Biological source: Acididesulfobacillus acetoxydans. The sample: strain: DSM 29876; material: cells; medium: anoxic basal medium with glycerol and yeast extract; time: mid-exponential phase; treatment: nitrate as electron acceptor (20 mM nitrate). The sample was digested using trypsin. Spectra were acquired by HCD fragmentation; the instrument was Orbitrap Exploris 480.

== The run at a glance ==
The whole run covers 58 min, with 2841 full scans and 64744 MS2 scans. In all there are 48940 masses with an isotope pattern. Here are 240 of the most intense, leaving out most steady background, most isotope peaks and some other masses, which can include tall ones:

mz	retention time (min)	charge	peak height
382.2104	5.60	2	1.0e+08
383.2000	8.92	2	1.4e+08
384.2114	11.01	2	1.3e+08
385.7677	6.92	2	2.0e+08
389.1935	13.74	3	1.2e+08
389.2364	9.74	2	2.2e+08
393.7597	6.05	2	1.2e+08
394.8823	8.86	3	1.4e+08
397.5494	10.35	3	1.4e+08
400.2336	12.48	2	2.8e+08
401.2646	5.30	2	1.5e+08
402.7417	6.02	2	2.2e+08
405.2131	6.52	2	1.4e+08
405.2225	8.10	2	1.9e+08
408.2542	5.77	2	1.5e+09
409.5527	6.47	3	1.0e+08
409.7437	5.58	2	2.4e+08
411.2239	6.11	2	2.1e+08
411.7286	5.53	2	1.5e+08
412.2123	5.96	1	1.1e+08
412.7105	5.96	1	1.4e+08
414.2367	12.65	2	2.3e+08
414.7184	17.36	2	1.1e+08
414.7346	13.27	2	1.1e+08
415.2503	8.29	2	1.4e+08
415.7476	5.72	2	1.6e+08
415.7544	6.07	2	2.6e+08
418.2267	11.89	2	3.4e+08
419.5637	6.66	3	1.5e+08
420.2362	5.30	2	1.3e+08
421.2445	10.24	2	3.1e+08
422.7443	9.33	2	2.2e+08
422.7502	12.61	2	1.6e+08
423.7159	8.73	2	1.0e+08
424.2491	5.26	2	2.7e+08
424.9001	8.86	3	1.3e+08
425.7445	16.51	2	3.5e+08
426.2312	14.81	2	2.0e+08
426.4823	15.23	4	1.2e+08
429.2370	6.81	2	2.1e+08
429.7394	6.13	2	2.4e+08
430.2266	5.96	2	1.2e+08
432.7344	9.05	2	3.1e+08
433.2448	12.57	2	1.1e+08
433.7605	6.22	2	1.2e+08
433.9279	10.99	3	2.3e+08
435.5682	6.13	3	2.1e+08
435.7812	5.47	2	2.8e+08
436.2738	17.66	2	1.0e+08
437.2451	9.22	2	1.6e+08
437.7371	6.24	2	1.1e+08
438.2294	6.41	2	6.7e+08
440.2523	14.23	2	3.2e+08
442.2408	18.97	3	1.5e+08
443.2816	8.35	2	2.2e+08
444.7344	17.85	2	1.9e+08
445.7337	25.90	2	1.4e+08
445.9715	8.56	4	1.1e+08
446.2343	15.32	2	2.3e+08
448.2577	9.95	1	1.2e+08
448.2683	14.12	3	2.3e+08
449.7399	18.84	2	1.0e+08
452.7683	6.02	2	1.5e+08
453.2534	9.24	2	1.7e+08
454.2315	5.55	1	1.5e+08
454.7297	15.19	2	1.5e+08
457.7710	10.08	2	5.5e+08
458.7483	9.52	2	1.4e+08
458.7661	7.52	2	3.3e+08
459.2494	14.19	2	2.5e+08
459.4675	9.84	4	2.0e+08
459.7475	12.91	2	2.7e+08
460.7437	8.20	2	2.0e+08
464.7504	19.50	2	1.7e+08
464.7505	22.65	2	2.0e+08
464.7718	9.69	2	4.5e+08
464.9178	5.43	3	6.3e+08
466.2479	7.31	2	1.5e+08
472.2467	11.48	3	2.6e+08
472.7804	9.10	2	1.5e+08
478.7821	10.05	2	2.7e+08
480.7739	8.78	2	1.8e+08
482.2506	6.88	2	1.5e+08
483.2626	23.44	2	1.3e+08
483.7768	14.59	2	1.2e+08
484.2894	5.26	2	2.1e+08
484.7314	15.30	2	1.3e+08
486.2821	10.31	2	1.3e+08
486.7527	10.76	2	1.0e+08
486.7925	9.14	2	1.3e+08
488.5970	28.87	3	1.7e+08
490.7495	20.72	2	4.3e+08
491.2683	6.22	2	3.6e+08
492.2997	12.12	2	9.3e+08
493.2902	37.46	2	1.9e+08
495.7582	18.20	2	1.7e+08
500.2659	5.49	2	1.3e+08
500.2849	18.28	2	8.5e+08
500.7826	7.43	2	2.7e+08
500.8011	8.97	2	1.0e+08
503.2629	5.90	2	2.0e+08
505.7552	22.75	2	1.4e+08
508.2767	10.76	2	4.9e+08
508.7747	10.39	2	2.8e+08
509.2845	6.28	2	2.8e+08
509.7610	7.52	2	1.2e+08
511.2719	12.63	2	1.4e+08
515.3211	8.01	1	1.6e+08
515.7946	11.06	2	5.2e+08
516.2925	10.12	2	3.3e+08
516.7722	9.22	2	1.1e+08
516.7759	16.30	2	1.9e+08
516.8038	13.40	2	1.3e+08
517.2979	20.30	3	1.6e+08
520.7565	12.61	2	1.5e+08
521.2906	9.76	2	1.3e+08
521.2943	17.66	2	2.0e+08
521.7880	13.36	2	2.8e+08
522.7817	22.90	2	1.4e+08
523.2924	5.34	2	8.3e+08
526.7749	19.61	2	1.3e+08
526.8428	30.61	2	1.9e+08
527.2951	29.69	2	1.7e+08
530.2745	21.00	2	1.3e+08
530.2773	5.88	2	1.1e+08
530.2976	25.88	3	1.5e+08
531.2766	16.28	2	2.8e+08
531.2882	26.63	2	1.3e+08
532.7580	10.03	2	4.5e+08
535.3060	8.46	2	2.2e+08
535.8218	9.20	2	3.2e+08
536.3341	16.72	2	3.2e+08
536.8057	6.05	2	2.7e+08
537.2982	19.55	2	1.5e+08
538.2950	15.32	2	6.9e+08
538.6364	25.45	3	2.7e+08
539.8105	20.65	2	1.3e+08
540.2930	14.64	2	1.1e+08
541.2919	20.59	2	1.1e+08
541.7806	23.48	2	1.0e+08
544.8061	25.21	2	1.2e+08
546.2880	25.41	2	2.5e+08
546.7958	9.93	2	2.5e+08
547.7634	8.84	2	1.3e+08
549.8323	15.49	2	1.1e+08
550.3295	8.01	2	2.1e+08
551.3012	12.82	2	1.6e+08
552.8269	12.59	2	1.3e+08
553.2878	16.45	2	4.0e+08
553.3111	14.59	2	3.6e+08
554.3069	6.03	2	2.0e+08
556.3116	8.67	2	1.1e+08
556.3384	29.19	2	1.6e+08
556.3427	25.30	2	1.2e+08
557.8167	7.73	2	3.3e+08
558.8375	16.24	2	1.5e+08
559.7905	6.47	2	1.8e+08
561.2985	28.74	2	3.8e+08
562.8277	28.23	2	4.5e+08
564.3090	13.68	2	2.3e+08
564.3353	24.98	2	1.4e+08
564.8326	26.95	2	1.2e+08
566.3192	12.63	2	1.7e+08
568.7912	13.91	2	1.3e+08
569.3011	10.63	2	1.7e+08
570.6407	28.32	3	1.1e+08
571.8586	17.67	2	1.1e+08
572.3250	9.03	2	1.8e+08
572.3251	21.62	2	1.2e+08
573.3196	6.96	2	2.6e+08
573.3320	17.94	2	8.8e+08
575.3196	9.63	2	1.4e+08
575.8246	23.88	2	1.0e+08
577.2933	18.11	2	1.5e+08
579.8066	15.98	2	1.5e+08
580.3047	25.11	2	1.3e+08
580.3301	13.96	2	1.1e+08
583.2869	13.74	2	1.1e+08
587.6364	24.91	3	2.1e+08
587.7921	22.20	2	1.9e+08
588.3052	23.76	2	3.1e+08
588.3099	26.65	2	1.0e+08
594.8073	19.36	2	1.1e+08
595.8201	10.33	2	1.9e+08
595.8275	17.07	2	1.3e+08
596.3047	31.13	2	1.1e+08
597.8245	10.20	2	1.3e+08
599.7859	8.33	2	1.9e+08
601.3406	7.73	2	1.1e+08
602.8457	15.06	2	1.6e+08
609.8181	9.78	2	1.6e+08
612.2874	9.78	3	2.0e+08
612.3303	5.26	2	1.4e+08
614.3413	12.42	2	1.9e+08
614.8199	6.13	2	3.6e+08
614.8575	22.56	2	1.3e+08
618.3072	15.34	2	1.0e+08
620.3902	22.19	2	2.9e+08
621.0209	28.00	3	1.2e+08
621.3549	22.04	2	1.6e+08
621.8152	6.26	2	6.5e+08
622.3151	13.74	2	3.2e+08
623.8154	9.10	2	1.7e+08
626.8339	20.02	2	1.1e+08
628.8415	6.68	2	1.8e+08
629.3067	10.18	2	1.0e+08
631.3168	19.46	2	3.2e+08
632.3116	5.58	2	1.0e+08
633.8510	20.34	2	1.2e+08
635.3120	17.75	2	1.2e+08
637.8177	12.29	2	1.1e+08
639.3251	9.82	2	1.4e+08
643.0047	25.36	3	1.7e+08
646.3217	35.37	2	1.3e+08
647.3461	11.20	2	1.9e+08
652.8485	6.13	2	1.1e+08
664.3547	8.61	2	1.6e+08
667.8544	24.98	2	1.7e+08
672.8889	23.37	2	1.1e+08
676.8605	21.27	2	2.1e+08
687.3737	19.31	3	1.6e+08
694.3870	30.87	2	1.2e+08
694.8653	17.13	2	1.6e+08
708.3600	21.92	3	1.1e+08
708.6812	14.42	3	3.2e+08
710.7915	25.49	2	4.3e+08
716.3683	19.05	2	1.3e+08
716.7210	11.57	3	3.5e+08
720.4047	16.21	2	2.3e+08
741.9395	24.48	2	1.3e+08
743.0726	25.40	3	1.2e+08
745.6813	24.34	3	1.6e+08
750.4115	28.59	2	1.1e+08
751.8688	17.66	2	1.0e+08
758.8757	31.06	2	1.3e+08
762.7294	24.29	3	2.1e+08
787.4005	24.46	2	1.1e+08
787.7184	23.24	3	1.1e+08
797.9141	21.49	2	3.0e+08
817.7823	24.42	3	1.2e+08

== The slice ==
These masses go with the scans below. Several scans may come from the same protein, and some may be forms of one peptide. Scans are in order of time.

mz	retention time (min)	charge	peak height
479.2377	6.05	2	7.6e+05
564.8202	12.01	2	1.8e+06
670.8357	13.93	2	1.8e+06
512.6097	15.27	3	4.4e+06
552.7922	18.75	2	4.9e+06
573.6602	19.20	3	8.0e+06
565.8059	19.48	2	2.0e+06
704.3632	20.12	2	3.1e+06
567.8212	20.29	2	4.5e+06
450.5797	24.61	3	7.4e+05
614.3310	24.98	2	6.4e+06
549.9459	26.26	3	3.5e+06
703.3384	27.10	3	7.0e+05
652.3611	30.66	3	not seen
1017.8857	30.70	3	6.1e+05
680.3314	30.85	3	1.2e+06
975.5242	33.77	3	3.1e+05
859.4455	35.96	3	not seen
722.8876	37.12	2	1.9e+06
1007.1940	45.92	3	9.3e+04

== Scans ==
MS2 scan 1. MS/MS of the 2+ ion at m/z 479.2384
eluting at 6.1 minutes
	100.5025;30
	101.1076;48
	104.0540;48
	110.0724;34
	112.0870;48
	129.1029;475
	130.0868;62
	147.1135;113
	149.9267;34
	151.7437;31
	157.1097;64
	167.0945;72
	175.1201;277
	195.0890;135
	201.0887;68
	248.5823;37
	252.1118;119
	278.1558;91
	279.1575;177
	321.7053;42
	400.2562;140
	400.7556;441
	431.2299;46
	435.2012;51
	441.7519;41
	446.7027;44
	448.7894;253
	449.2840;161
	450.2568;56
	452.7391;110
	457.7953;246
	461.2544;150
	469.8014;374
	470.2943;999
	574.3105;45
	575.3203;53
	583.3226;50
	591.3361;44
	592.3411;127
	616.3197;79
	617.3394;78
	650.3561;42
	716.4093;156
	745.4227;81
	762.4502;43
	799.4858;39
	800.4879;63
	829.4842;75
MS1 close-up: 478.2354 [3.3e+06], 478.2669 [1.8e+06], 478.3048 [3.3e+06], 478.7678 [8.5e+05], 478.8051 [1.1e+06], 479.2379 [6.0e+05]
Ions assigned: none
Matches: unknown

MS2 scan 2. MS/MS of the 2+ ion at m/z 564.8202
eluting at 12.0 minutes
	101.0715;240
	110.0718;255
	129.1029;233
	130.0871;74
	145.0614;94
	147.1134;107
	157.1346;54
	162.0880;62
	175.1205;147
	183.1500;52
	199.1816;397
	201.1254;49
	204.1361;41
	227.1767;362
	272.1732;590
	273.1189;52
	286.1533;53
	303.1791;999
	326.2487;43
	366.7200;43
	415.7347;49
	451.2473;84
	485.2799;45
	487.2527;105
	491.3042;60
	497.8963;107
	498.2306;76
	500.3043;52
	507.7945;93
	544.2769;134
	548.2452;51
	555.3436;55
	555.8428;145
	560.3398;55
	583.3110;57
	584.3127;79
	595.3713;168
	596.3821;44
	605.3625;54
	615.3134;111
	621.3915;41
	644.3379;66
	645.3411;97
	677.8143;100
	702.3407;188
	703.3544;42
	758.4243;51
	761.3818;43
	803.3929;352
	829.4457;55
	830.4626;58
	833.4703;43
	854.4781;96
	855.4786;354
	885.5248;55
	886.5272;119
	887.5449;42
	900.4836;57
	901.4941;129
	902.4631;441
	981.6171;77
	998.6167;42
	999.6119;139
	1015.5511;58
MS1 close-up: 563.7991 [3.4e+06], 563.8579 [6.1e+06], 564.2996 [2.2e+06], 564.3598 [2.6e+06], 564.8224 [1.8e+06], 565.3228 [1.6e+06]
Ions assigned:
* 147.1134 = y1 +K
* 204.1361 = y2 +G
* 487.2527 = y5 +PGE
* 544.2769 = y6 +G
* 615.3134 = y7 +A
* 702.3407 = y8 +S
* 803.3929 = y9 +T
* 902.4631 = y10 +V
* 1015.5511 = y11 +L
* 227.1767 = b2 +IL
* 326.2487 = b3 +V
* 129.1029 = y1-H2O
* 130.0871 = y1-NH3
* 199.1816 = a2
Matches:
#1 ILVTSAGPGEGK	99%
Source protein: non-specific protein-tyrosine kinase (DEACI_2068, A0A8S0X7B2)

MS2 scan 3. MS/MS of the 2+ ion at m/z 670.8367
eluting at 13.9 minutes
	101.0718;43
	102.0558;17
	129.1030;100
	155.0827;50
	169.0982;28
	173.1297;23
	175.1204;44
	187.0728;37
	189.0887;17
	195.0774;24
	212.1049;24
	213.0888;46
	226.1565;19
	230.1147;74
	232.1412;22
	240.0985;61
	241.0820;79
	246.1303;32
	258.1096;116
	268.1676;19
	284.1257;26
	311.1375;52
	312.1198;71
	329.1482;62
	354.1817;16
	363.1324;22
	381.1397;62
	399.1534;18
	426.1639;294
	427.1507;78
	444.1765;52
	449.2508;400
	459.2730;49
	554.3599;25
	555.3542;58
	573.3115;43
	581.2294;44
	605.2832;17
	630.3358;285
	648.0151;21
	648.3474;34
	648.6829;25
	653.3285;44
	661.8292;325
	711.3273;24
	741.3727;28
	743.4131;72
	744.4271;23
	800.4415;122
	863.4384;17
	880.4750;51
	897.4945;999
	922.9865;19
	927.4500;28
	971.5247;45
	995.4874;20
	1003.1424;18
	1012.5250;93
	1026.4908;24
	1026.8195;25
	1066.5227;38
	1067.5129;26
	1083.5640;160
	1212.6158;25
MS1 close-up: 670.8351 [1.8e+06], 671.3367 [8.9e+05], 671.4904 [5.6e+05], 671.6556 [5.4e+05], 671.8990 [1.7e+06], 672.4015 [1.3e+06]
Ions assigned:
* 175.1204 = y1 +R
* 232.1412 = y2 +G
* 459.2730 = y5 +GGL
* 573.3115 = y6 +N
* 630.3358 = y7 +G
* 743.4131 = y8 +L
* 800.4415 = y9 +G
* 897.4945 = y10 +P
* 449.2508 = y10^2+
* 1012.5250 = y11 +D
* 1083.5640 = y12 +A
* 1212.6158 = y13 +E
* 258.1096 = b2 +QE
* 329.1482 = b3 +A
* 444.1765 = b4 +D
* 711.3273 = b7 +PGL
* 880.4750 = y10-NH3
* 995.4874 = y11-NH3
* 1066.5227 = y12-NH3
* 240.0985 = b2-H2O
* 241.0820 = b2-NH3
* 311.1375 = b3-H2O
* 312.1198 = b3-NH3
* 426.1639 = b4-H2O
* 427.1507 = b4-NH3
* 581.2294 = b6-NH3
* 101.0718 = a1
* 230.1147 = a2
* 661.8292 = parent-H2O^2+
* 155.0827 = int. PG
* 187.0728 = int. AD
* 213.0888 = int. DP
* 268.1676 = int. PGL
* 284.1257 = int. ADP
* 102.0558 = imm E
Matches:
#1 QEADPGLGNGGLGR	99%
Source protein: Alpha-1,4 glucan phosphorylase (DEACI_0807, A0A8S0WQQ2)

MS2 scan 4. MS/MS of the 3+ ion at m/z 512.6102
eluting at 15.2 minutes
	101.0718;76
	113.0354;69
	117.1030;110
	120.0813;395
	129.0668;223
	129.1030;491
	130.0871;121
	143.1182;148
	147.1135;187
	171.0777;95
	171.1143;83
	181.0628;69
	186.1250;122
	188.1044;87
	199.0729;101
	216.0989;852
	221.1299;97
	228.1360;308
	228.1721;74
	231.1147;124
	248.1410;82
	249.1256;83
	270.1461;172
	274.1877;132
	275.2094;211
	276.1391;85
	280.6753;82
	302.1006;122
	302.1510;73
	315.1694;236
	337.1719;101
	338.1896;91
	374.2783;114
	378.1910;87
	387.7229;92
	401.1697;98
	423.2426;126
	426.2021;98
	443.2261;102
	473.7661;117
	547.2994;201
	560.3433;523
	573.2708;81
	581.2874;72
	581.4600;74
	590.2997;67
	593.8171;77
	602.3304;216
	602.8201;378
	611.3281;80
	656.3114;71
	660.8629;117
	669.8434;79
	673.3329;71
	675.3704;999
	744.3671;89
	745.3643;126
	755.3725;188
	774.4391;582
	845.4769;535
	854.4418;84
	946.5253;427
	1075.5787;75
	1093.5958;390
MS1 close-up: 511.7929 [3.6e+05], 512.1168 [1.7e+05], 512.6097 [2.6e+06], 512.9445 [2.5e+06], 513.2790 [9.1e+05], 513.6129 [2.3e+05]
Ions assigned:
* 147.1135 = y1 +K
* 275.2094 = y2 +K
* 374.2783 = y3 +V
* 560.3433 = y5 +GE
* 280.6753 = y5^2+
* 675.3704 = y6 +D
* 338.1896 = y6^2+
* 774.4391 = y7 +V
* 387.7229 = y7^2+
* 845.4769 = y8 +A
* 423.2426 = y8^2+
* 946.5253 = y9 +T
* 473.7661 = y9^2+
* 1093.5958 = y10 +F
* 547.2994 = y10^2+
* 611.3281 = y11^2+ +Q
* 660.8629 = y12^2+ +V
* 216.0989 = b2 +TN
* 315.1694 = b3 +V
* 443.2261 = b4 +Q
* 590.2997 = b5 +F
* 129.1030 = y1-H2O
* 130.0871 = y1-NH3
* 1075.5787 = y10-H2O
* 602.3304 = y11-H2O^2+
* 602.8201 = y11-NH3^2+
* 199.0729 = b2-NH3
* 426.2021 = b4-NH3
* 573.2708 = b5-NH3
* 673.3329 = b6-H2O
* 744.3671 = b7-H2O
* 188.1044 = a2
* 143.1182 = int. AV-CO
* 171.1143 = int. AV
* 221.1299 = int. FT-CO
* 228.1360 = int. VQ
* 228.1721 = int. VK
* 231.1147 = int. FT-H2O
* 249.1256 = int. FT
* 302.1006 = int. DGE
* 401.1697 = int. VDGE
* 101.0718 = imm Q
* 120.0813 = imm F
Matches:
#1 TNVQFTAVDGEVKK	99%
Source protein: non-specific protein-tyrosine kinase (DEACI_2068, A0A8S0X7B2)

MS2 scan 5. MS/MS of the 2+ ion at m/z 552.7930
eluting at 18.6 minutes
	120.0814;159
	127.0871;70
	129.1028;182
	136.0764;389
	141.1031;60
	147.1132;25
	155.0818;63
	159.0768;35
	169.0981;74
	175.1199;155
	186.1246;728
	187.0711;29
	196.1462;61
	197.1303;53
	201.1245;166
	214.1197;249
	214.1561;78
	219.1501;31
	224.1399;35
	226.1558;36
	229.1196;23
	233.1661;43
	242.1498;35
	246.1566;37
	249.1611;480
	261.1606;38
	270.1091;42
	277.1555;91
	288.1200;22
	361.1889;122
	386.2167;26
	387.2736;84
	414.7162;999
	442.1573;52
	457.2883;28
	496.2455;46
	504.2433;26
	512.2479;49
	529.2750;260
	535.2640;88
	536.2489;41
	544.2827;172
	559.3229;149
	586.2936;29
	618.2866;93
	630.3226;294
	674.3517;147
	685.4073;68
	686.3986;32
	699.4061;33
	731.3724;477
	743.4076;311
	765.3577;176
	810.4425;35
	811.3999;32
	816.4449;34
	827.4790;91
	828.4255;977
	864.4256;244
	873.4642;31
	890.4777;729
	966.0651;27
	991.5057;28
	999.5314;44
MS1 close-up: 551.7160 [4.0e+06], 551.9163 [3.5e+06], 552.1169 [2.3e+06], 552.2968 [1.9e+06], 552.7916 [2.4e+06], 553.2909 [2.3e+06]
Ions assigned:
* 175.1199 = y1 +R
* 387.2736 = y3 +LV
* 559.3229 = y5 +GD
* 674.3517 = y6 +D
* 731.3724 = y7 +G
* 828.4255 = y8 +P
* 414.7162 = y8^2+
* 496.2455 = y9^2+ +Y
* 277.1555 = b2 +IY
* 811.3999 = y8-NH3
* 249.1611 = a2
* 544.2827 = parent-NH3^2+
* 127.0871 = int. PG-CO
* 155.0818 = int. PG
* 201.1245 = int. DL-CO
* 229.1196 = int. DL
* 270.1091 = int. PGD
* 442.1573 = int. PGDGD
* 136.0764 = imm Y
Matches:
#1 IYPGDGDLVR	99%
Source protein: Alpha-1,4 glucan phosphorylase (DEACI_0807, A0A8S0WQQ2)
Probably co-isolated: QIVFNEEAR (2+), giving b2 242.1498, y2 246.1566, y4 504.2433, y5 618.2866, y6 765.3577, y7 864.4256

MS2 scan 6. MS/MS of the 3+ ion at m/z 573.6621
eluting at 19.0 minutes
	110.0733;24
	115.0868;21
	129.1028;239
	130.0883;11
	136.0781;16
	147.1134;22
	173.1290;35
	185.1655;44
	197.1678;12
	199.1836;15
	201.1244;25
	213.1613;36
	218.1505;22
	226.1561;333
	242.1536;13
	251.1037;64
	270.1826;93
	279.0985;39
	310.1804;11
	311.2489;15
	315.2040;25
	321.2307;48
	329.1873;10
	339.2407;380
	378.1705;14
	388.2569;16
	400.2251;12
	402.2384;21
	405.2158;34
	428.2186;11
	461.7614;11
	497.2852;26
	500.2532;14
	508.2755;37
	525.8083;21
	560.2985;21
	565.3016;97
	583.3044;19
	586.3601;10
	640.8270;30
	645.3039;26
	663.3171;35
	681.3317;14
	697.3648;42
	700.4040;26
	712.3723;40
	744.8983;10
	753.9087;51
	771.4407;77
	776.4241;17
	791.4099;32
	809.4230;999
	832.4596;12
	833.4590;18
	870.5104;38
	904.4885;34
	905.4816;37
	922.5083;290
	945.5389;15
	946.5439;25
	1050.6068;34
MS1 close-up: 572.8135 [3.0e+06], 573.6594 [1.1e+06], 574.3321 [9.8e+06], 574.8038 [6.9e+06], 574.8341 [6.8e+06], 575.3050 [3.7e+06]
Ions assigned:
* 147.1134 = y1 +K
* 497.2852 = y8^2+
* 583.3044 = y10^2+ +GD
* 640.8270 = y11^2+ +D
* 697.3648 = y12^2+ +I
* 753.9087 = y13^2+ +I
* 213.1613 = b2 +VL
* 129.1028 = y1-H2O
* 130.0883 = y1-NH3
* 744.8983 = y13-H2O^2+
* 185.1655 = a2
* 110.0733 = imm H
Matches:
#1 VLIIDGDLRNPTQHK	90%
Source protein: non-specific protein-tyrosine kinase (DEACI_2068, A0A8S0X7B2)
Probably co-isolated: PKIPFGPTYK (2+), giving b2 226.1561, b3 339.2407, y4 508.2755, y5 565.3016, y6 712.3723, y7 809.4230, y8 922.5083, y9 1050.6068

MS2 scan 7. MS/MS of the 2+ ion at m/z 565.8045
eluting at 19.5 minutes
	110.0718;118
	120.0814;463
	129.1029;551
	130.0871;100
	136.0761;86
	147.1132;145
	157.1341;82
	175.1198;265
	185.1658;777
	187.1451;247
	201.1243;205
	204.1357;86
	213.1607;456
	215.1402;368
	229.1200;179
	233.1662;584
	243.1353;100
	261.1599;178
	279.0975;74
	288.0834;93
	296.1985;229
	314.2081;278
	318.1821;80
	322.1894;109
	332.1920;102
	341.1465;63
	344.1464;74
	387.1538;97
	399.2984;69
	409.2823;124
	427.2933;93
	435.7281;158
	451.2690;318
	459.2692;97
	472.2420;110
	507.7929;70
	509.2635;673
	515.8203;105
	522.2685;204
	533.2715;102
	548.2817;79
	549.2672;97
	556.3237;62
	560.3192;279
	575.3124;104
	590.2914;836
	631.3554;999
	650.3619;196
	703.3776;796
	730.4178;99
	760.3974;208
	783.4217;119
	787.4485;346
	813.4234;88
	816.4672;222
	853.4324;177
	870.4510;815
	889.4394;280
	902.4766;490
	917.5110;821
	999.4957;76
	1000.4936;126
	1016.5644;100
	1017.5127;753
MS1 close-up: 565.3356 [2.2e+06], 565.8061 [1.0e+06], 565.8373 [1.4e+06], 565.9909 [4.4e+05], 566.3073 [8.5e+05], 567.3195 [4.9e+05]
Ions assigned:
* 147.1132 = y1 +K
* 522.2685 = y4 +FNN
* 650.3619 = y5 +K
* 813.4234 = y6 +Y
* 1017.5127 = y8 +FG
* 509.2635 = y8^2+
* 261.1599 = b2 +IF
* 318.1821 = b3 +G
* 870.4510 = b7
* 435.7281 = b7^2+
* 129.1029 = y1-H2O
* 130.0871 = y1-NH3
* 1000.4936 = y8-NH3
* 853.4324 = b7-NH3
* 233.1662 = a2
* 120.0814 = imm F
* 136.0761 = imm Y
Matches:
#1 IFGYKFNNK	99%
Source protein: Alpha-1,4 glucan phosphorylase (DEACI_0807, A0A8S0WQQ2)
Probably co-isolated: IVTLLGSNGAGK (2+), giving y2 204.1357, b2 213.1607, b3 314.2081, y4 332.1920, b4 427.2933, y6 533.2715, y7 590.2914, y8 703.3776, y10 917.5110

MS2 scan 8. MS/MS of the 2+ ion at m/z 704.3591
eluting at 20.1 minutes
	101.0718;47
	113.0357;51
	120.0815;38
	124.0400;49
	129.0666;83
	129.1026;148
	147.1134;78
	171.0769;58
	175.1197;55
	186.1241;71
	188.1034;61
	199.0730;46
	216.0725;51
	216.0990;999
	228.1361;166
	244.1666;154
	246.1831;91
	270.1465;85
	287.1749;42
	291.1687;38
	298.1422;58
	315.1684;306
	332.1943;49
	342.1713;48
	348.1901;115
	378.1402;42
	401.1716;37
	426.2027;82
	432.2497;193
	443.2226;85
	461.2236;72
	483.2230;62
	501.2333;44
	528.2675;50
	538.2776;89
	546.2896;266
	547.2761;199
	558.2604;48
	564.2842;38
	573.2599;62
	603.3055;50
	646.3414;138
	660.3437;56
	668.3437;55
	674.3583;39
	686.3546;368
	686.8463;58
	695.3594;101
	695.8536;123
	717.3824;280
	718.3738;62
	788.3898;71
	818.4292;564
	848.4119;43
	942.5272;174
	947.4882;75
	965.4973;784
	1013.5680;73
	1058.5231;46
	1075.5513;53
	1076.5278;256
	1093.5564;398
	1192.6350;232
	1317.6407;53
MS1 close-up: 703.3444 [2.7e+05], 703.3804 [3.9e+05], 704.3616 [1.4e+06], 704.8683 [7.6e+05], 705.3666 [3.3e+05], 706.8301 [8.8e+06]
Relative to scan 4, this peptide measures about 128.11 Da lighter. The peaks in common include scan 4's b2, b3, b4 and y1. Shifted by that mass: that scan's y5 to 432.2497 (y4 here), y6 to 547.2761 (y5 here), y7 to 646.3414 (y6 here), y8 to 717.3824 (y7 here), y9 to 818.4292 (y8 here).
Ions assigned:
* 147.1134 = y1 +K
* 246.1831 = y2 +V
* 432.2497 = y4 +GE
* 547.2761 = y5 +D
* 646.3414 = y6 +V
* 717.3824 = y7 +A
* 818.4292 = y8 +T
* 965.4973 = y9 +F
* 1093.5564 = y10 +Q
* 1192.6350 = y11 +V
* 216.0990 = b2 +TN
* 315.1684 = b3 +V
* 443.2226 = b4 +Q
* 129.1026 = y1-H2O
* 947.4882 = y9-H2O
* 1075.5513 = y10-H2O
* 1076.5278 = y10-NH3
* 538.2776 = y10-H2O^2+
* 199.0730 = b2-NH3
* 298.1422 = b3-NH3
* 426.2027 = b4-NH3
* 188.1034 = a2
* 287.1749 = a3
* 695.3594 = parent-H2O^2+
* 695.8536 = parent-NH3^2+
* 228.1361 = int. VQ
* 401.1716 = int. VDGE
* 101.0718 = imm Q
* 120.0815 = imm F
Matches:
#1 TNVQFTAVDGEVK	99%
Source protein: non-specific protein-tyrosine kinase (DEACI_2068, A0A8S0X7B2)

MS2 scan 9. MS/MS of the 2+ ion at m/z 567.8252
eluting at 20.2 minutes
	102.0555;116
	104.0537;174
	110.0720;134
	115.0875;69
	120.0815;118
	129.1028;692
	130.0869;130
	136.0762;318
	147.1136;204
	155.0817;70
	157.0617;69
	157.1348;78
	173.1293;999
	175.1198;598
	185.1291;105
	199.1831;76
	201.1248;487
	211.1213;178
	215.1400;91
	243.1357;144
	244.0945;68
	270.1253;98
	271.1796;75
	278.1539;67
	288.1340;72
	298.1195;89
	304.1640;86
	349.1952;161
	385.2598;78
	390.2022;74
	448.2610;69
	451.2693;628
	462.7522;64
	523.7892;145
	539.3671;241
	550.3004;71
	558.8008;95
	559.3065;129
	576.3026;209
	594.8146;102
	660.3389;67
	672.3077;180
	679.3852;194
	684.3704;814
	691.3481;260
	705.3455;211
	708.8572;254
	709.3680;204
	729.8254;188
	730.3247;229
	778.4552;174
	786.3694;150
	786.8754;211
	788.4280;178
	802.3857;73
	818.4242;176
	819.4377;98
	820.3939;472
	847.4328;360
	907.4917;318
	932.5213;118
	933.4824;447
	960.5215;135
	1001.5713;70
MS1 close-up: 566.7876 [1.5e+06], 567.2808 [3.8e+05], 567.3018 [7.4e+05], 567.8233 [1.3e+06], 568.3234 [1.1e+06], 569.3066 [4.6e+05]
Ions assigned:
* 175.1198 = y1 +R
* 451.2693 = y3 +YI
* 679.3852 = y5 +LD
* 778.4552 = y6 +V
* 907.4917 = y7 +E
* 684.3704 = b6
* 847.4328 = b7 +Y
* 960.5215 = b8 +I
* 271.1796 = y2-NH3
* 523.7892 = y8-NH3^2+
* 211.1213 = b2-NH3
* 819.4377 = a7
* 932.5213 = a8
* 559.3065 = parent-NH3^2+
* 102.0555 = imm E
* 136.0762 = imm Y
Matches:
#1 AREVLDYIR	90%
Source protein: Alpha-1,4 glucan phosphorylase (DEACI_0807, A0A8S0WQQ2)
Probably co-isolated: SLIENEVAMK (2+), giving y1 147.1136, b2 201.1248, y2 278.1539, y3 349.1952, y4 448.2610, y6 691.3481, y7 820.3939, y8 933.4824

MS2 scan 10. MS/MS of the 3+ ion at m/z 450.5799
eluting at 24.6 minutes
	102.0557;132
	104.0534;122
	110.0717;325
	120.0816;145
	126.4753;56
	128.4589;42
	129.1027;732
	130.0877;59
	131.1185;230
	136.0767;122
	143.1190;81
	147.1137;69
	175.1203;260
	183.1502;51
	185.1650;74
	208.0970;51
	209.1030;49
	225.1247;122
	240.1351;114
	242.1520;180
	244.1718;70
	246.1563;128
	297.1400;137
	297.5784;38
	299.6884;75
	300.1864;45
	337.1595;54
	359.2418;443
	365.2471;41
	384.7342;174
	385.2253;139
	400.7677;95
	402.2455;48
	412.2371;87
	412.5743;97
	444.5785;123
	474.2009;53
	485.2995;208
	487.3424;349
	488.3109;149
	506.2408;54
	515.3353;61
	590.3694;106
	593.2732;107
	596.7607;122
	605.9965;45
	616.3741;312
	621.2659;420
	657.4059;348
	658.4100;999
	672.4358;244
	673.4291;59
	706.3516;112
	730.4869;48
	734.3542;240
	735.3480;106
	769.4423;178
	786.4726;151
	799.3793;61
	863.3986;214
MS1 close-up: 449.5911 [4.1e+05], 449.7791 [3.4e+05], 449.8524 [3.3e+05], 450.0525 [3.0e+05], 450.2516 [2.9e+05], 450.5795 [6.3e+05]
Ions assigned:
* 175.1203 = y1 +R
* 246.1563 = y2 +A
* 359.2418 = y3 +L
* 487.3424 = y4 +K
* 244.1718 = y4^2+
* 616.3741 = y5 +E
* 412.2371 = y10^3+
* 474.2009 = b4
* 621.2659 = b5 +F
* 734.3542 = b6 +L
* 863.3986 = b7 +E
* 299.6884 = y5-H2O^2+
* 300.1864 = y5-NH3^2+
* 593.2732 = a5
* 706.3516 = a6
* 444.5785 = parent-H2O^3+
* 506.2408 = int. DRSF
* 102.0557 = imm E
* 120.0816 = imm F
* 412.5743 = y10^3+ iso1
Matches:
#1 DDRSFLEKLAR	99%
Source protein: Alpha-1,4 glucan phosphorylase (DEACI_0807, A0A8S0WQQ2)

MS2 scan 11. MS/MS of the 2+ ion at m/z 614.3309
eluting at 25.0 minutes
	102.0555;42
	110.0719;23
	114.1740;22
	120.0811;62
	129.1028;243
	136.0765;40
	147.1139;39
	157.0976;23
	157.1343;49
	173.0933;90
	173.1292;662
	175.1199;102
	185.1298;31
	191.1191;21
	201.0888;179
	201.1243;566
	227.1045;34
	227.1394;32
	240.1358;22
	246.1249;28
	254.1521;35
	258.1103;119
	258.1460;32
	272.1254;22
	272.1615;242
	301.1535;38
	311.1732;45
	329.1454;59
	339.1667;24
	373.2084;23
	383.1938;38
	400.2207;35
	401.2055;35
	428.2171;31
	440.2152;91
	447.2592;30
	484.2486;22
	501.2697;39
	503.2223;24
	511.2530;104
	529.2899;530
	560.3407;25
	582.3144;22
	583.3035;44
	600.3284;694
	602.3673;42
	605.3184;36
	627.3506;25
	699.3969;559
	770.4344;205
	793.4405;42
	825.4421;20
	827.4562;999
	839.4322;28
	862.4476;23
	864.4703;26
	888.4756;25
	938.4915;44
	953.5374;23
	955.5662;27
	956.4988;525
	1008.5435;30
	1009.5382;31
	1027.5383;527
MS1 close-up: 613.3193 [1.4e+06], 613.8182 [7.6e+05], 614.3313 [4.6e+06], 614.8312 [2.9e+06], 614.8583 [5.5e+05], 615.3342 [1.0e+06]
Ions assigned:
* 175.1199 = y1 +R
* 529.2899 = y4 +PWA
* 600.3284 = y5 +A
* 699.3969 = y6 +V
* 770.4344 = y7 +A
* 827.4562 = y8 +G
* 956.4988 = y9 +E
* 1027.5383 = y10 +A
* 201.1243 = b2 +SL
* 272.1615 = b3 +A
* 401.2055 = b4 +E
* 583.3035 = y5-NH3
* 938.4915 = y9-H2O
* 254.1521 = b3-H2O
* 383.1938 = b4-H2O
* 440.2152 = b5-H2O
* 511.2530 = b6-H2O
* 173.1292 = a2
* 373.2084 = a4
* 157.1343 = int. LA-CO
* 173.0933 = int. AE-CO
* 185.1298 = int. LA
* 201.0888 = int. AE
* 258.1103 = int. AEG
* 329.1454 = int. AEGA
* 102.0555 = imm E
Matches:
#1 SLAEGAVAPWAR	99%
Source protein: UvrABC system protein A (uvrA, A0A8S0Y1N1)

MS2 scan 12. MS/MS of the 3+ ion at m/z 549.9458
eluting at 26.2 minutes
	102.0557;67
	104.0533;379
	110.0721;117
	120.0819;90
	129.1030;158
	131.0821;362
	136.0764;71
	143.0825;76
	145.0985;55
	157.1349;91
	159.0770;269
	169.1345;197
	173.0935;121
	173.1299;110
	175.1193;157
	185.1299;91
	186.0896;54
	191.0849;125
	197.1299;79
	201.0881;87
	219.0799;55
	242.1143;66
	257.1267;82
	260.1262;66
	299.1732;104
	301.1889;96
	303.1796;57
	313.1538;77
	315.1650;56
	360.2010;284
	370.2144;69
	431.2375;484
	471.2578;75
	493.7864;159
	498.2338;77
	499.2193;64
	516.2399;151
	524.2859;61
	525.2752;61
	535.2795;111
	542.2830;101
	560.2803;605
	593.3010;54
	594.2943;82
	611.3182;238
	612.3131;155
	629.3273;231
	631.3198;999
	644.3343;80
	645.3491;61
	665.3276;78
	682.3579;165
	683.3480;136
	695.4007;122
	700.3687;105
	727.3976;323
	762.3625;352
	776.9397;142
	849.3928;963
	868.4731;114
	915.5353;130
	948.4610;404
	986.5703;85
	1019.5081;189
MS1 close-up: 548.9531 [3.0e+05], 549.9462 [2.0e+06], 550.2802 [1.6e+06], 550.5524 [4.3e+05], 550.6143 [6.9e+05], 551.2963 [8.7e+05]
Ions assigned:
* 175.1193 = y1 +R
* 303.1796 = y2 +Q
* 360.2010 = y3 +G
* 431.2375 = y4 +A
* 560.2803 = y5 +E
* 631.3198 = y6 +A
* 762.3625 = y7 +M
* 849.3928 = y8 +S
* 948.4610 = y9 +V
* 1019.5081 = y10 +A
* 159.0770 = b2 +SA
* 260.1262 = b3 +T
* 516.2399 = b6 +AAN
* 629.3273 = b7 +L
* 700.3687 = b8 +A
* 242.1143 = b3-H2O
* 313.1538 = b4-H2O
* 498.2338 = b6-H2O
* 499.2193 = b6-NH3
* 611.3182 = b7-H2O
* 682.3579 = b8-H2O
* 683.3480 = b8-NH3
* 131.0821 = a2
* 143.0825 = int. AA
* 145.0985 = int. AT-CO
* 157.1349 = int. LA-CO
* 173.0935 = int. AT
* 185.1299 = int. LA
* 186.0896 = int. AN
* 191.0849 = int. SM-CO
* 201.0881 = int. AE
* 219.0799 = int. SM
* 257.1267 = int. AAN
* 299.1732 = int. ANL
* 102.0557 = imm E
* 104.0533 = imm M
Matches:
#1 SATAANLAVSMAEAGQR	99%
Source protein: non-specific protein-tyrosine kinase (DEACI_2068, A0A8S0X7B2)

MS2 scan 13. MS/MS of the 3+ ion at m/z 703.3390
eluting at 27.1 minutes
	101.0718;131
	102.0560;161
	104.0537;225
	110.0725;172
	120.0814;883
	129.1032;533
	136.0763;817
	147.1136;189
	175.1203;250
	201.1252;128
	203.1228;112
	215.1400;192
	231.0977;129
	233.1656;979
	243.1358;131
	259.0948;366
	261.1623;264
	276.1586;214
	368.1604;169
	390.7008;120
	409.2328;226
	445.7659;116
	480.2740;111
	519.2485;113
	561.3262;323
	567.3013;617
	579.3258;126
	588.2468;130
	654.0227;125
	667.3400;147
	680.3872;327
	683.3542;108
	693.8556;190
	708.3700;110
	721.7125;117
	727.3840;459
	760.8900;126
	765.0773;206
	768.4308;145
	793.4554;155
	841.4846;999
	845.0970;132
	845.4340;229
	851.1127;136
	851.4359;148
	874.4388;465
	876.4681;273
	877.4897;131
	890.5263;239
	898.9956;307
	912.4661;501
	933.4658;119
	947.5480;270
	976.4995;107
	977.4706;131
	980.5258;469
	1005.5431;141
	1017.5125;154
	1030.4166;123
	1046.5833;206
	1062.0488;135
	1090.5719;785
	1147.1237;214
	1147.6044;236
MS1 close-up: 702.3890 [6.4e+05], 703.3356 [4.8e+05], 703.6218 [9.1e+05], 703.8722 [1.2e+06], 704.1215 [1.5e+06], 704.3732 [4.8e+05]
Ions assigned:
* 175.1203 = y1 +R
* 409.2328 = y3 +PH
* 480.2740 = y4 +A
* 567.3013 = y5 +S
* 680.3872 = y6 +I
* 890.5263 = y8 +PL
* 445.7659 = y8^2+
* 947.5480 = y9 +G
* 760.8900 = y14^2+
* 588.2468 = b6
* 1030.4166 = b10
* 102.0560 = imm E
* 104.0537 = imm M
* 110.0725 = imm H
Matches:
#1 LGNGMDPESEMGPLISAPHR	99%
Source protein: Aldehyde dehydrogenase family (DEACI_1276, A0A8S0VWA3)

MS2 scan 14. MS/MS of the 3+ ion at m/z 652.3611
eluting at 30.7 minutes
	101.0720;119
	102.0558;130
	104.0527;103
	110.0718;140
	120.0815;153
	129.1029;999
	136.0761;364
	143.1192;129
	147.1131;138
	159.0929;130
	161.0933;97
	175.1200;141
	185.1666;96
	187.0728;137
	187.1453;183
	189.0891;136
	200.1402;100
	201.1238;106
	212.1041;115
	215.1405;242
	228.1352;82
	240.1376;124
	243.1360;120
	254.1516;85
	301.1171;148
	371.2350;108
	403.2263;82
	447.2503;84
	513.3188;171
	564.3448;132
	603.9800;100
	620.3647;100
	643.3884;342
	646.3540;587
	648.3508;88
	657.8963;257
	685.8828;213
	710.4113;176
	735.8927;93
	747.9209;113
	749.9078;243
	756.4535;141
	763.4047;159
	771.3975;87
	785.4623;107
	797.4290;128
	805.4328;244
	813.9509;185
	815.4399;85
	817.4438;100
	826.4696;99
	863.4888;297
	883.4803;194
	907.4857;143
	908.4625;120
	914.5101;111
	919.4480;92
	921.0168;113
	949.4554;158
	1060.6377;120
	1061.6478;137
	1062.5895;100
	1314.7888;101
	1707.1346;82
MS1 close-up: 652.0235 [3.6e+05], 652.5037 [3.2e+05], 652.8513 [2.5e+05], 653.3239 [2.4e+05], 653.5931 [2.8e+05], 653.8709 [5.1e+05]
Ions assigned:
* 147.1131 = y1 +K
* 513.3188 = y8^2+
* 620.3647 = y10^2+ +VD
* 685.8828 = y11^2+ +M
* 749.9078 = y12^2+ +Q
* 813.9509 = y13^2+ +Q
* 863.4888 = y14^2+ +V
* 129.1029 = y1-H2O
* 805.4328 = y13-NH3^2+
* 212.1041 = b2-H2O
* 101.0720 = a1
* 646.3540 = parent-H2O^3+
* 102.0558 = imm E
* 104.0527 = imm M
Matches:
#1 QTVQQMVDQVLRRPEK	90%
Source protein: UvrABC system protein A (uvrA, A0A8S0Y1N1)

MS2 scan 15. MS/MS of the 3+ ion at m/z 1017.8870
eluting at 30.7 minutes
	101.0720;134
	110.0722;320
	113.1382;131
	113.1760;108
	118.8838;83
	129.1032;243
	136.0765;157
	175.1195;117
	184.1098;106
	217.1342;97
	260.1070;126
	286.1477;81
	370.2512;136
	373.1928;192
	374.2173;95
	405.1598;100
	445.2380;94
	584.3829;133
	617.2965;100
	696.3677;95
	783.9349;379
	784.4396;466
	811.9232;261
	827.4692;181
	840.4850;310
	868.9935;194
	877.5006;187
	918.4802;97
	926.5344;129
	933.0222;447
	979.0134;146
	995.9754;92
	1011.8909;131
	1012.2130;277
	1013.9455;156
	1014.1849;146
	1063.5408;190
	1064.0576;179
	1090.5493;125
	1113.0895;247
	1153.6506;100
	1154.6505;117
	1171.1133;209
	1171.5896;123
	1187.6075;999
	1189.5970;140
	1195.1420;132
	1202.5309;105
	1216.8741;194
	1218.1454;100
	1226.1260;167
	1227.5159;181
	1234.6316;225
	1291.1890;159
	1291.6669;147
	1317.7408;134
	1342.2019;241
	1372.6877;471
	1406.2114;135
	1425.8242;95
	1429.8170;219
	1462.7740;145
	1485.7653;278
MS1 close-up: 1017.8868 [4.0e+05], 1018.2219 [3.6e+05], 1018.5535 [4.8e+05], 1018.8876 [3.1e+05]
Ions assigned:
* 175.1195 = y1 +R
* 374.2173 = y3 +AQ
* 617.2965 = y6 +GGE
* 918.4802 = y9 +TLS
* 1090.5493 = y11 +AT
* 1187.6075 = y12 +P
* 1372.6877 = y14 +GQ
* 1485.7653 = y15 +L
* 811.9232 = y16^2+ +H
* 1063.5408 = y21^2+
* 1113.0895 = y22^2+ +V
* 1234.6316 = y24^2+ +QD
* 1291.1890 = y25^2+ +L
* 370.2512 = b3 +KLQ
* 584.3829 = b5 +TL
* 827.4692 = b7 +QD
* 926.5344 = b8 +V
* 1153.6506 = b11 +GLG
* 1429.8170 = b13 +YI
* 783.9349 = b14^2+ +H
* 840.4850 = b15^2+ +L
* 868.9935 = b16^2+ +G
* 933.0222 = b17^2+ +Q
* 1218.1454 = b23^2+
* 286.1477 = y2-NH3
* 1226.1260 = y24-NH3^2+
* 1011.8909 = parent-H2O^3+
* 1012.2130 = parent-NH3^3+
* 101.0720 = imm Q
* 110.0722 = imm H
* 136.0765 = imm Y
* 784.4396 = b14^2+ iso1
* 1154.6505 = b11 iso1
Matches:
#1 KLQTLQDVGLGYIHLGQPATTLSGGEAQR	99%
Source protein: UvrABC system protein A (uvrA, A0A8S0Y1N1)

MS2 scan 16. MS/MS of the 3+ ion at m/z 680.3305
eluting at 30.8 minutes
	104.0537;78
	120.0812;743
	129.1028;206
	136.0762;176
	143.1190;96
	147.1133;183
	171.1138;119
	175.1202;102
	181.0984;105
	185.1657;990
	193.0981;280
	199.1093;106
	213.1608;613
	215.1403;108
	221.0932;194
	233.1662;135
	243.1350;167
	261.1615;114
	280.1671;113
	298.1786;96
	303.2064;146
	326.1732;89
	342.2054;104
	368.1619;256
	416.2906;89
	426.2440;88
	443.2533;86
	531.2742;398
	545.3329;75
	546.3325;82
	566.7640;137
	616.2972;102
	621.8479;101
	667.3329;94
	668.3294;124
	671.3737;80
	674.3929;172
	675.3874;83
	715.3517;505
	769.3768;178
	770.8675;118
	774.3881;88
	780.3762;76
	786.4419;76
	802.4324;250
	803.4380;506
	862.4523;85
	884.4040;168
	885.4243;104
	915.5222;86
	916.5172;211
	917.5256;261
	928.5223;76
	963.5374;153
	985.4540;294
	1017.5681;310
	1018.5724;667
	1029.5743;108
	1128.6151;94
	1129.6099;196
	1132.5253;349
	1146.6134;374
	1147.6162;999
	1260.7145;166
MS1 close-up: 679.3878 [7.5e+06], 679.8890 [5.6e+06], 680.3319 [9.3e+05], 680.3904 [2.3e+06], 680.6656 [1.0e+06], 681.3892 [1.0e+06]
Ions assigned:
* 175.1202 = y1 +R
* 531.2742 = y4 +PQM
* 668.3294 = y5 +H
* 769.3768 = y6 +T
* 884.4040 = y7 +D
* 985.4540 = y8 +T
* 1132.5253 = y9 +F
* 566.7640 = y9^2+
* 616.2972 = y10^2+ +V
* 715.3517 = y12^2+ +PT
* 221.0932 = b2 +GY
* 368.1619 = b3 +F
* 770.8675 = y13-H2O^2+
* 193.0981 = a2
* 280.1671 = int. PTV-H2O
* 298.1786 = int. PTV
* 104.0537 = imm M
* 120.0812 = imm F
* 136.0762 = imm Y
Matches:
#1 GYFLEPTVFTDTHPQMR	99%
Source protein: Aldehyde dehydrogenase family (DEACI_1276, A0A8S0VWA3)
Probably co-isolated: VLETIEQELGVK (2+), giving y1 147.1133, b2 213.1608, b3 342.2054, y4 416.2906, b4 443.2533, y5 545.3329, y7 802.4324, y8 915.5222

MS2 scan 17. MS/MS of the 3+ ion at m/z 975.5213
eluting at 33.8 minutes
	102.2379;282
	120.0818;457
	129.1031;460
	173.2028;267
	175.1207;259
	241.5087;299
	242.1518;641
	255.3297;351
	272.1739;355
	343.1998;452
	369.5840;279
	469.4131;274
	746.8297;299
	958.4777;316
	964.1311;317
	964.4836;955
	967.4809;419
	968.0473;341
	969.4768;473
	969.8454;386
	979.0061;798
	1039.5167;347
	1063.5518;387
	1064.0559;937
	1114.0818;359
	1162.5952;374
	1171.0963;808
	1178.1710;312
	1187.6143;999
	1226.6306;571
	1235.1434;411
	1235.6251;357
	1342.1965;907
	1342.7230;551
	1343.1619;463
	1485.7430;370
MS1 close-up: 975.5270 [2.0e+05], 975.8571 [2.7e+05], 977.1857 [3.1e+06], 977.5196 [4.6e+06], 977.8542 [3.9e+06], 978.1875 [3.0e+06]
Against scan 15, this peptide measures about 127.10 Da lighter. Shared peaks include scan 15's y1 and y12. Moved by the same mass, divided by the ion's charge: that scan's y24^2+ to 1171.0963 (y23^2+ here).
Ions assigned:
* 175.1207 = y1 +R
* 1187.6143 = y12
* 979.0061 = y19^2+
* 1064.0559 = y21^2+ +GL
* 1171.0963 = y23^2+ +DV
* 1235.1434 = y24^2+ +Q
* 1342.1965 = y26^2+ +TL
* 242.1518 = b2 +LQ
* 343.1998 = b3 +T
* 1162.5952 = y23-NH3^2+
* 1226.6306 = y24-NH3^2+
* 969.8454 = parent-NH3^3+
Matches:
#1 LQTLQDVGLGYIHLGQ[Deamidated]PATTLSGGEAQR	75%
Source protein: UvrABC system protein A (uvrA, A0A8S0Y1N1), if the peptide is right

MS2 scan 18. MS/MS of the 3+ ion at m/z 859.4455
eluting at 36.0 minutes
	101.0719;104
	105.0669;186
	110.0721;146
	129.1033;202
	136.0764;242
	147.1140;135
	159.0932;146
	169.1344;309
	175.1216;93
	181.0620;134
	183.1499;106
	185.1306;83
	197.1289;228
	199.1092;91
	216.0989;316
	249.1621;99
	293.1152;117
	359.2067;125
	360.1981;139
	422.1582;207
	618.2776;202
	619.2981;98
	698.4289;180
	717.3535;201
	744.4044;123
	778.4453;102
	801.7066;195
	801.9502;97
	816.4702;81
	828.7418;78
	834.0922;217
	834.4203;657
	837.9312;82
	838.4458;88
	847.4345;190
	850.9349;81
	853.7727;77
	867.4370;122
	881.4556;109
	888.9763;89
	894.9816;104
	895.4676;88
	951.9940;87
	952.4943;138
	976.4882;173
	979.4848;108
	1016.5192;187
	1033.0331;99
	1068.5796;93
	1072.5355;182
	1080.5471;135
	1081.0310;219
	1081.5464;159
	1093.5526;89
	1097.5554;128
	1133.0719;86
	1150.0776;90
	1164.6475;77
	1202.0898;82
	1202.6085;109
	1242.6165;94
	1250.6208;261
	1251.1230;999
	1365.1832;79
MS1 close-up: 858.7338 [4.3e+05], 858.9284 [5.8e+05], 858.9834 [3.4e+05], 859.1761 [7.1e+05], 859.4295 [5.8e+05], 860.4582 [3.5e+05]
Ions assigned:
* 175.1216 = y1 +R
* 744.4044 = y7
* 881.4556 = y8 +H
* 1164.6475 = y11 +GLL
* 976.4882 = y17^2+
* 1033.0331 = y18^2+ +L
* 1097.5554 = y19^2+ +E
* 1133.0719 = y20^2+ +A
* 199.1092 = b2 +TP
* 853.7727 = parent-NH3^3+
* 101.0719 = imm Q
* 110.0721 = imm H
* 159.0932 = imm W
Matches:
#1 TPLAELSEEQWQGLLHGTQSPVR	90%
Source protein: UvrABC system protein A (uvrA, A0A8S0Y1N1)

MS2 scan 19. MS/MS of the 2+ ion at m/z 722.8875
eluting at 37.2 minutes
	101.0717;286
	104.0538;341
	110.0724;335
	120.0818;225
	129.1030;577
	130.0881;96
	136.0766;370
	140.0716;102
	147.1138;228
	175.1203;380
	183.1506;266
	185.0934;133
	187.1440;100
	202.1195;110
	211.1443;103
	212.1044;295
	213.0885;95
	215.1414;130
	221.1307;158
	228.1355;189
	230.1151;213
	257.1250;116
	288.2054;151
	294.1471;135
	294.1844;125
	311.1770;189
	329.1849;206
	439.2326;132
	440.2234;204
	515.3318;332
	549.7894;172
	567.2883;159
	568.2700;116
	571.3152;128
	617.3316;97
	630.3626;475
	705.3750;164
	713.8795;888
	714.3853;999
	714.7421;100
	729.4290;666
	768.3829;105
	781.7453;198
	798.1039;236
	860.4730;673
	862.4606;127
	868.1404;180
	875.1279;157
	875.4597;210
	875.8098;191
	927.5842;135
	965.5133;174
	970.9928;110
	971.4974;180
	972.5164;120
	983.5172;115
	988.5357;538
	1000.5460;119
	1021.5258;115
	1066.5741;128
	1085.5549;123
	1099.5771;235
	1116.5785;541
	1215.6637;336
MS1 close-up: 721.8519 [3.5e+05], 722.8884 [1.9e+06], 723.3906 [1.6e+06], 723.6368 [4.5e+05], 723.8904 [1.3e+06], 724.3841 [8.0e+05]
Ions assigned:
* 175.1203 = y1 +R
* 288.2054 = y2 +L
* 515.3318 = y4 +QV
* 630.3626 = y5 +D
* 729.4290 = y6 +V
* 860.4730 = y7 +M
* 988.5357 = y8 +Q
* 1215.6637 = y10 +VQ
* 230.1151 = b2 +QT
* 329.1849 = b3 +V
* 971.4974 = y8-NH3
* 549.7894 = y9-H2O^2+
* 212.1044 = b2-H2O
* 213.0885 = b2-NH3
* 311.1770 = b3-H2O
* 439.2326 = b4-H2O
* 567.2883 = b5-H2O
* 101.0717 = a1
* 202.1195 = a2
* 713.8795 = parent-H2O^2+
* 228.1355 = int. VQ
* 257.1250 = int. QQ
* 104.0538 = imm M
* 714.3853 = parent-H2O^2+ iso1
Matches:
#1 QTVQQMVDQVLR	99%
Source protein: UvrABC system protein A (uvrA, A0A8S0Y1N1)

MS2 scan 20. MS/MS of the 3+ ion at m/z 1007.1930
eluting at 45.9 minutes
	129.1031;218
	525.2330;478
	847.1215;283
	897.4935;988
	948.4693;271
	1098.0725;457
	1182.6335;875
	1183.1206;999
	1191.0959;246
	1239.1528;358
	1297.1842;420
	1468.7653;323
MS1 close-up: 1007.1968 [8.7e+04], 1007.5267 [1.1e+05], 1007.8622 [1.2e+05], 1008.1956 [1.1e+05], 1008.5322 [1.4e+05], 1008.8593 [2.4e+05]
Ions assigned:
* 897.4935 = y10
* 1182.6335 = y23^2+
* 1239.1528 = y24^2+ +L
* 525.2330 = b5-H2O
Matches:
#1 EGLQDLGINLDELLRQEADPGLGNGGLGR	60%
Source protein: Alpha-1,4 glucan phosphorylase (DEACI_0807, A0A8S0WQQ2), if the peptide is right

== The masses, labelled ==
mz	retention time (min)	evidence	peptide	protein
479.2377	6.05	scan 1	not assigned	-
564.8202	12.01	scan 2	ILVTSAGPGEGK	non-specific protein-tyrosine kinase (A0A8S0X7B2)
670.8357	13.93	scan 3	QEADPGLGNGGLGR	Alpha-1,4 glucan phosphorylase (A0A8S0WQQ2)
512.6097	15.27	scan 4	TNVQFTAVDGEVKK	non-specific protein-tyrosine kinase (A0A8S0X7B2)
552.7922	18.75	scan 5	IYPGDGDLVR	Alpha-1,4 glucan phosphorylase (A0A8S0WQQ2)
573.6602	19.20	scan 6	VLIIDGDLRNPTQHK	non-specific protein-tyrosine kinase (A0A8S0X7B2)
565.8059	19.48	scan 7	IFGYKFNNK	Alpha-1,4 glucan phosphorylase (A0A8S0WQQ2)
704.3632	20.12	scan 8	TNVQFTAVDGEVK	non-specific protein-tyrosine kinase (A0A8S0X7B2)
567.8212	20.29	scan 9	AREVLDYIR	Alpha-1,4 glucan phosphorylase (A0A8S0WQQ2)
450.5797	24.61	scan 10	DDRSFLEKLAR	Alpha-1,4 glucan phosphorylase (A0A8S0WQQ2)
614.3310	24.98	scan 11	SLAEGAVAPWAR	uvrA
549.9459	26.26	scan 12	SATAANLAVSMAEAGQR	non-specific protein-tyrosine kinase (A0A8S0X7B2)
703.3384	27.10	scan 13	LGNGMDPESEMGPLISAPHR	Aldehyde dehydrogenase family (A0A8S0VWA3)
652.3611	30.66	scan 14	QTVQQMVDQVLRRPEK	uvrA
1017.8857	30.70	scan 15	KLQTLQDVGLGYIHLGQPATTLSGGEAQR	uvrA
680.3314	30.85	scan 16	GYFLEPTVFTDTHPQMR	Aldehyde dehydrogenase family (A0A8S0VWA3)
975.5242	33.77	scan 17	LQTLQDVGLGYIHLGQ[Deamidated]PATTLSGGEAQR (uncertain)	uvrA, if the peptide is right
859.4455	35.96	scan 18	TPLAELSEEQWQGLLHGTQSPVR	uvrA
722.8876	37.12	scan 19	QTVQQMVDQVLR	uvrA
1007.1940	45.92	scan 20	EGLQDLGINLDELLRQEADPGLGNGGLGR (uncertain)	Alpha-1,4 glucan phosphorylase (A0A8S0WQQ2), if the peptide is right

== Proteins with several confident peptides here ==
- Scans 2, 4, 6, 8 and 12: 5 peptides of non-specific protein-tyrosine kinase (DEACI_2068, A0A8S0X7B2). These scans cover residues 25-82 of its 247 residues.
- Scans 3, 5, 7, 9 and 10: 5 peptides of Alpha-1,4 glucan phosphorylase (DEACI_0807, A0A8S0WQQ2). These scans cover residues 104-117, 394-403, 448-456, 500-510 and 689-697 of its 806 residues. Scan 20 may belong here too.
- Scans 11, 14, 15, 18 and 19: 5 peptides of UvrABC system protein A (uvrA, A0A8S0Y1N1). These scans cover residues 132-147, 300-311, 334-356 and 806-834 of its 941 residues. Scan 17 may belong here too.
- Scans 13 and 16: 2 peptides of Aldehyde dehydrogenase family (DEACI_1276, A0A8S0VWA3). These scans cover residues 312-331 and 361-377 of its 488 residues.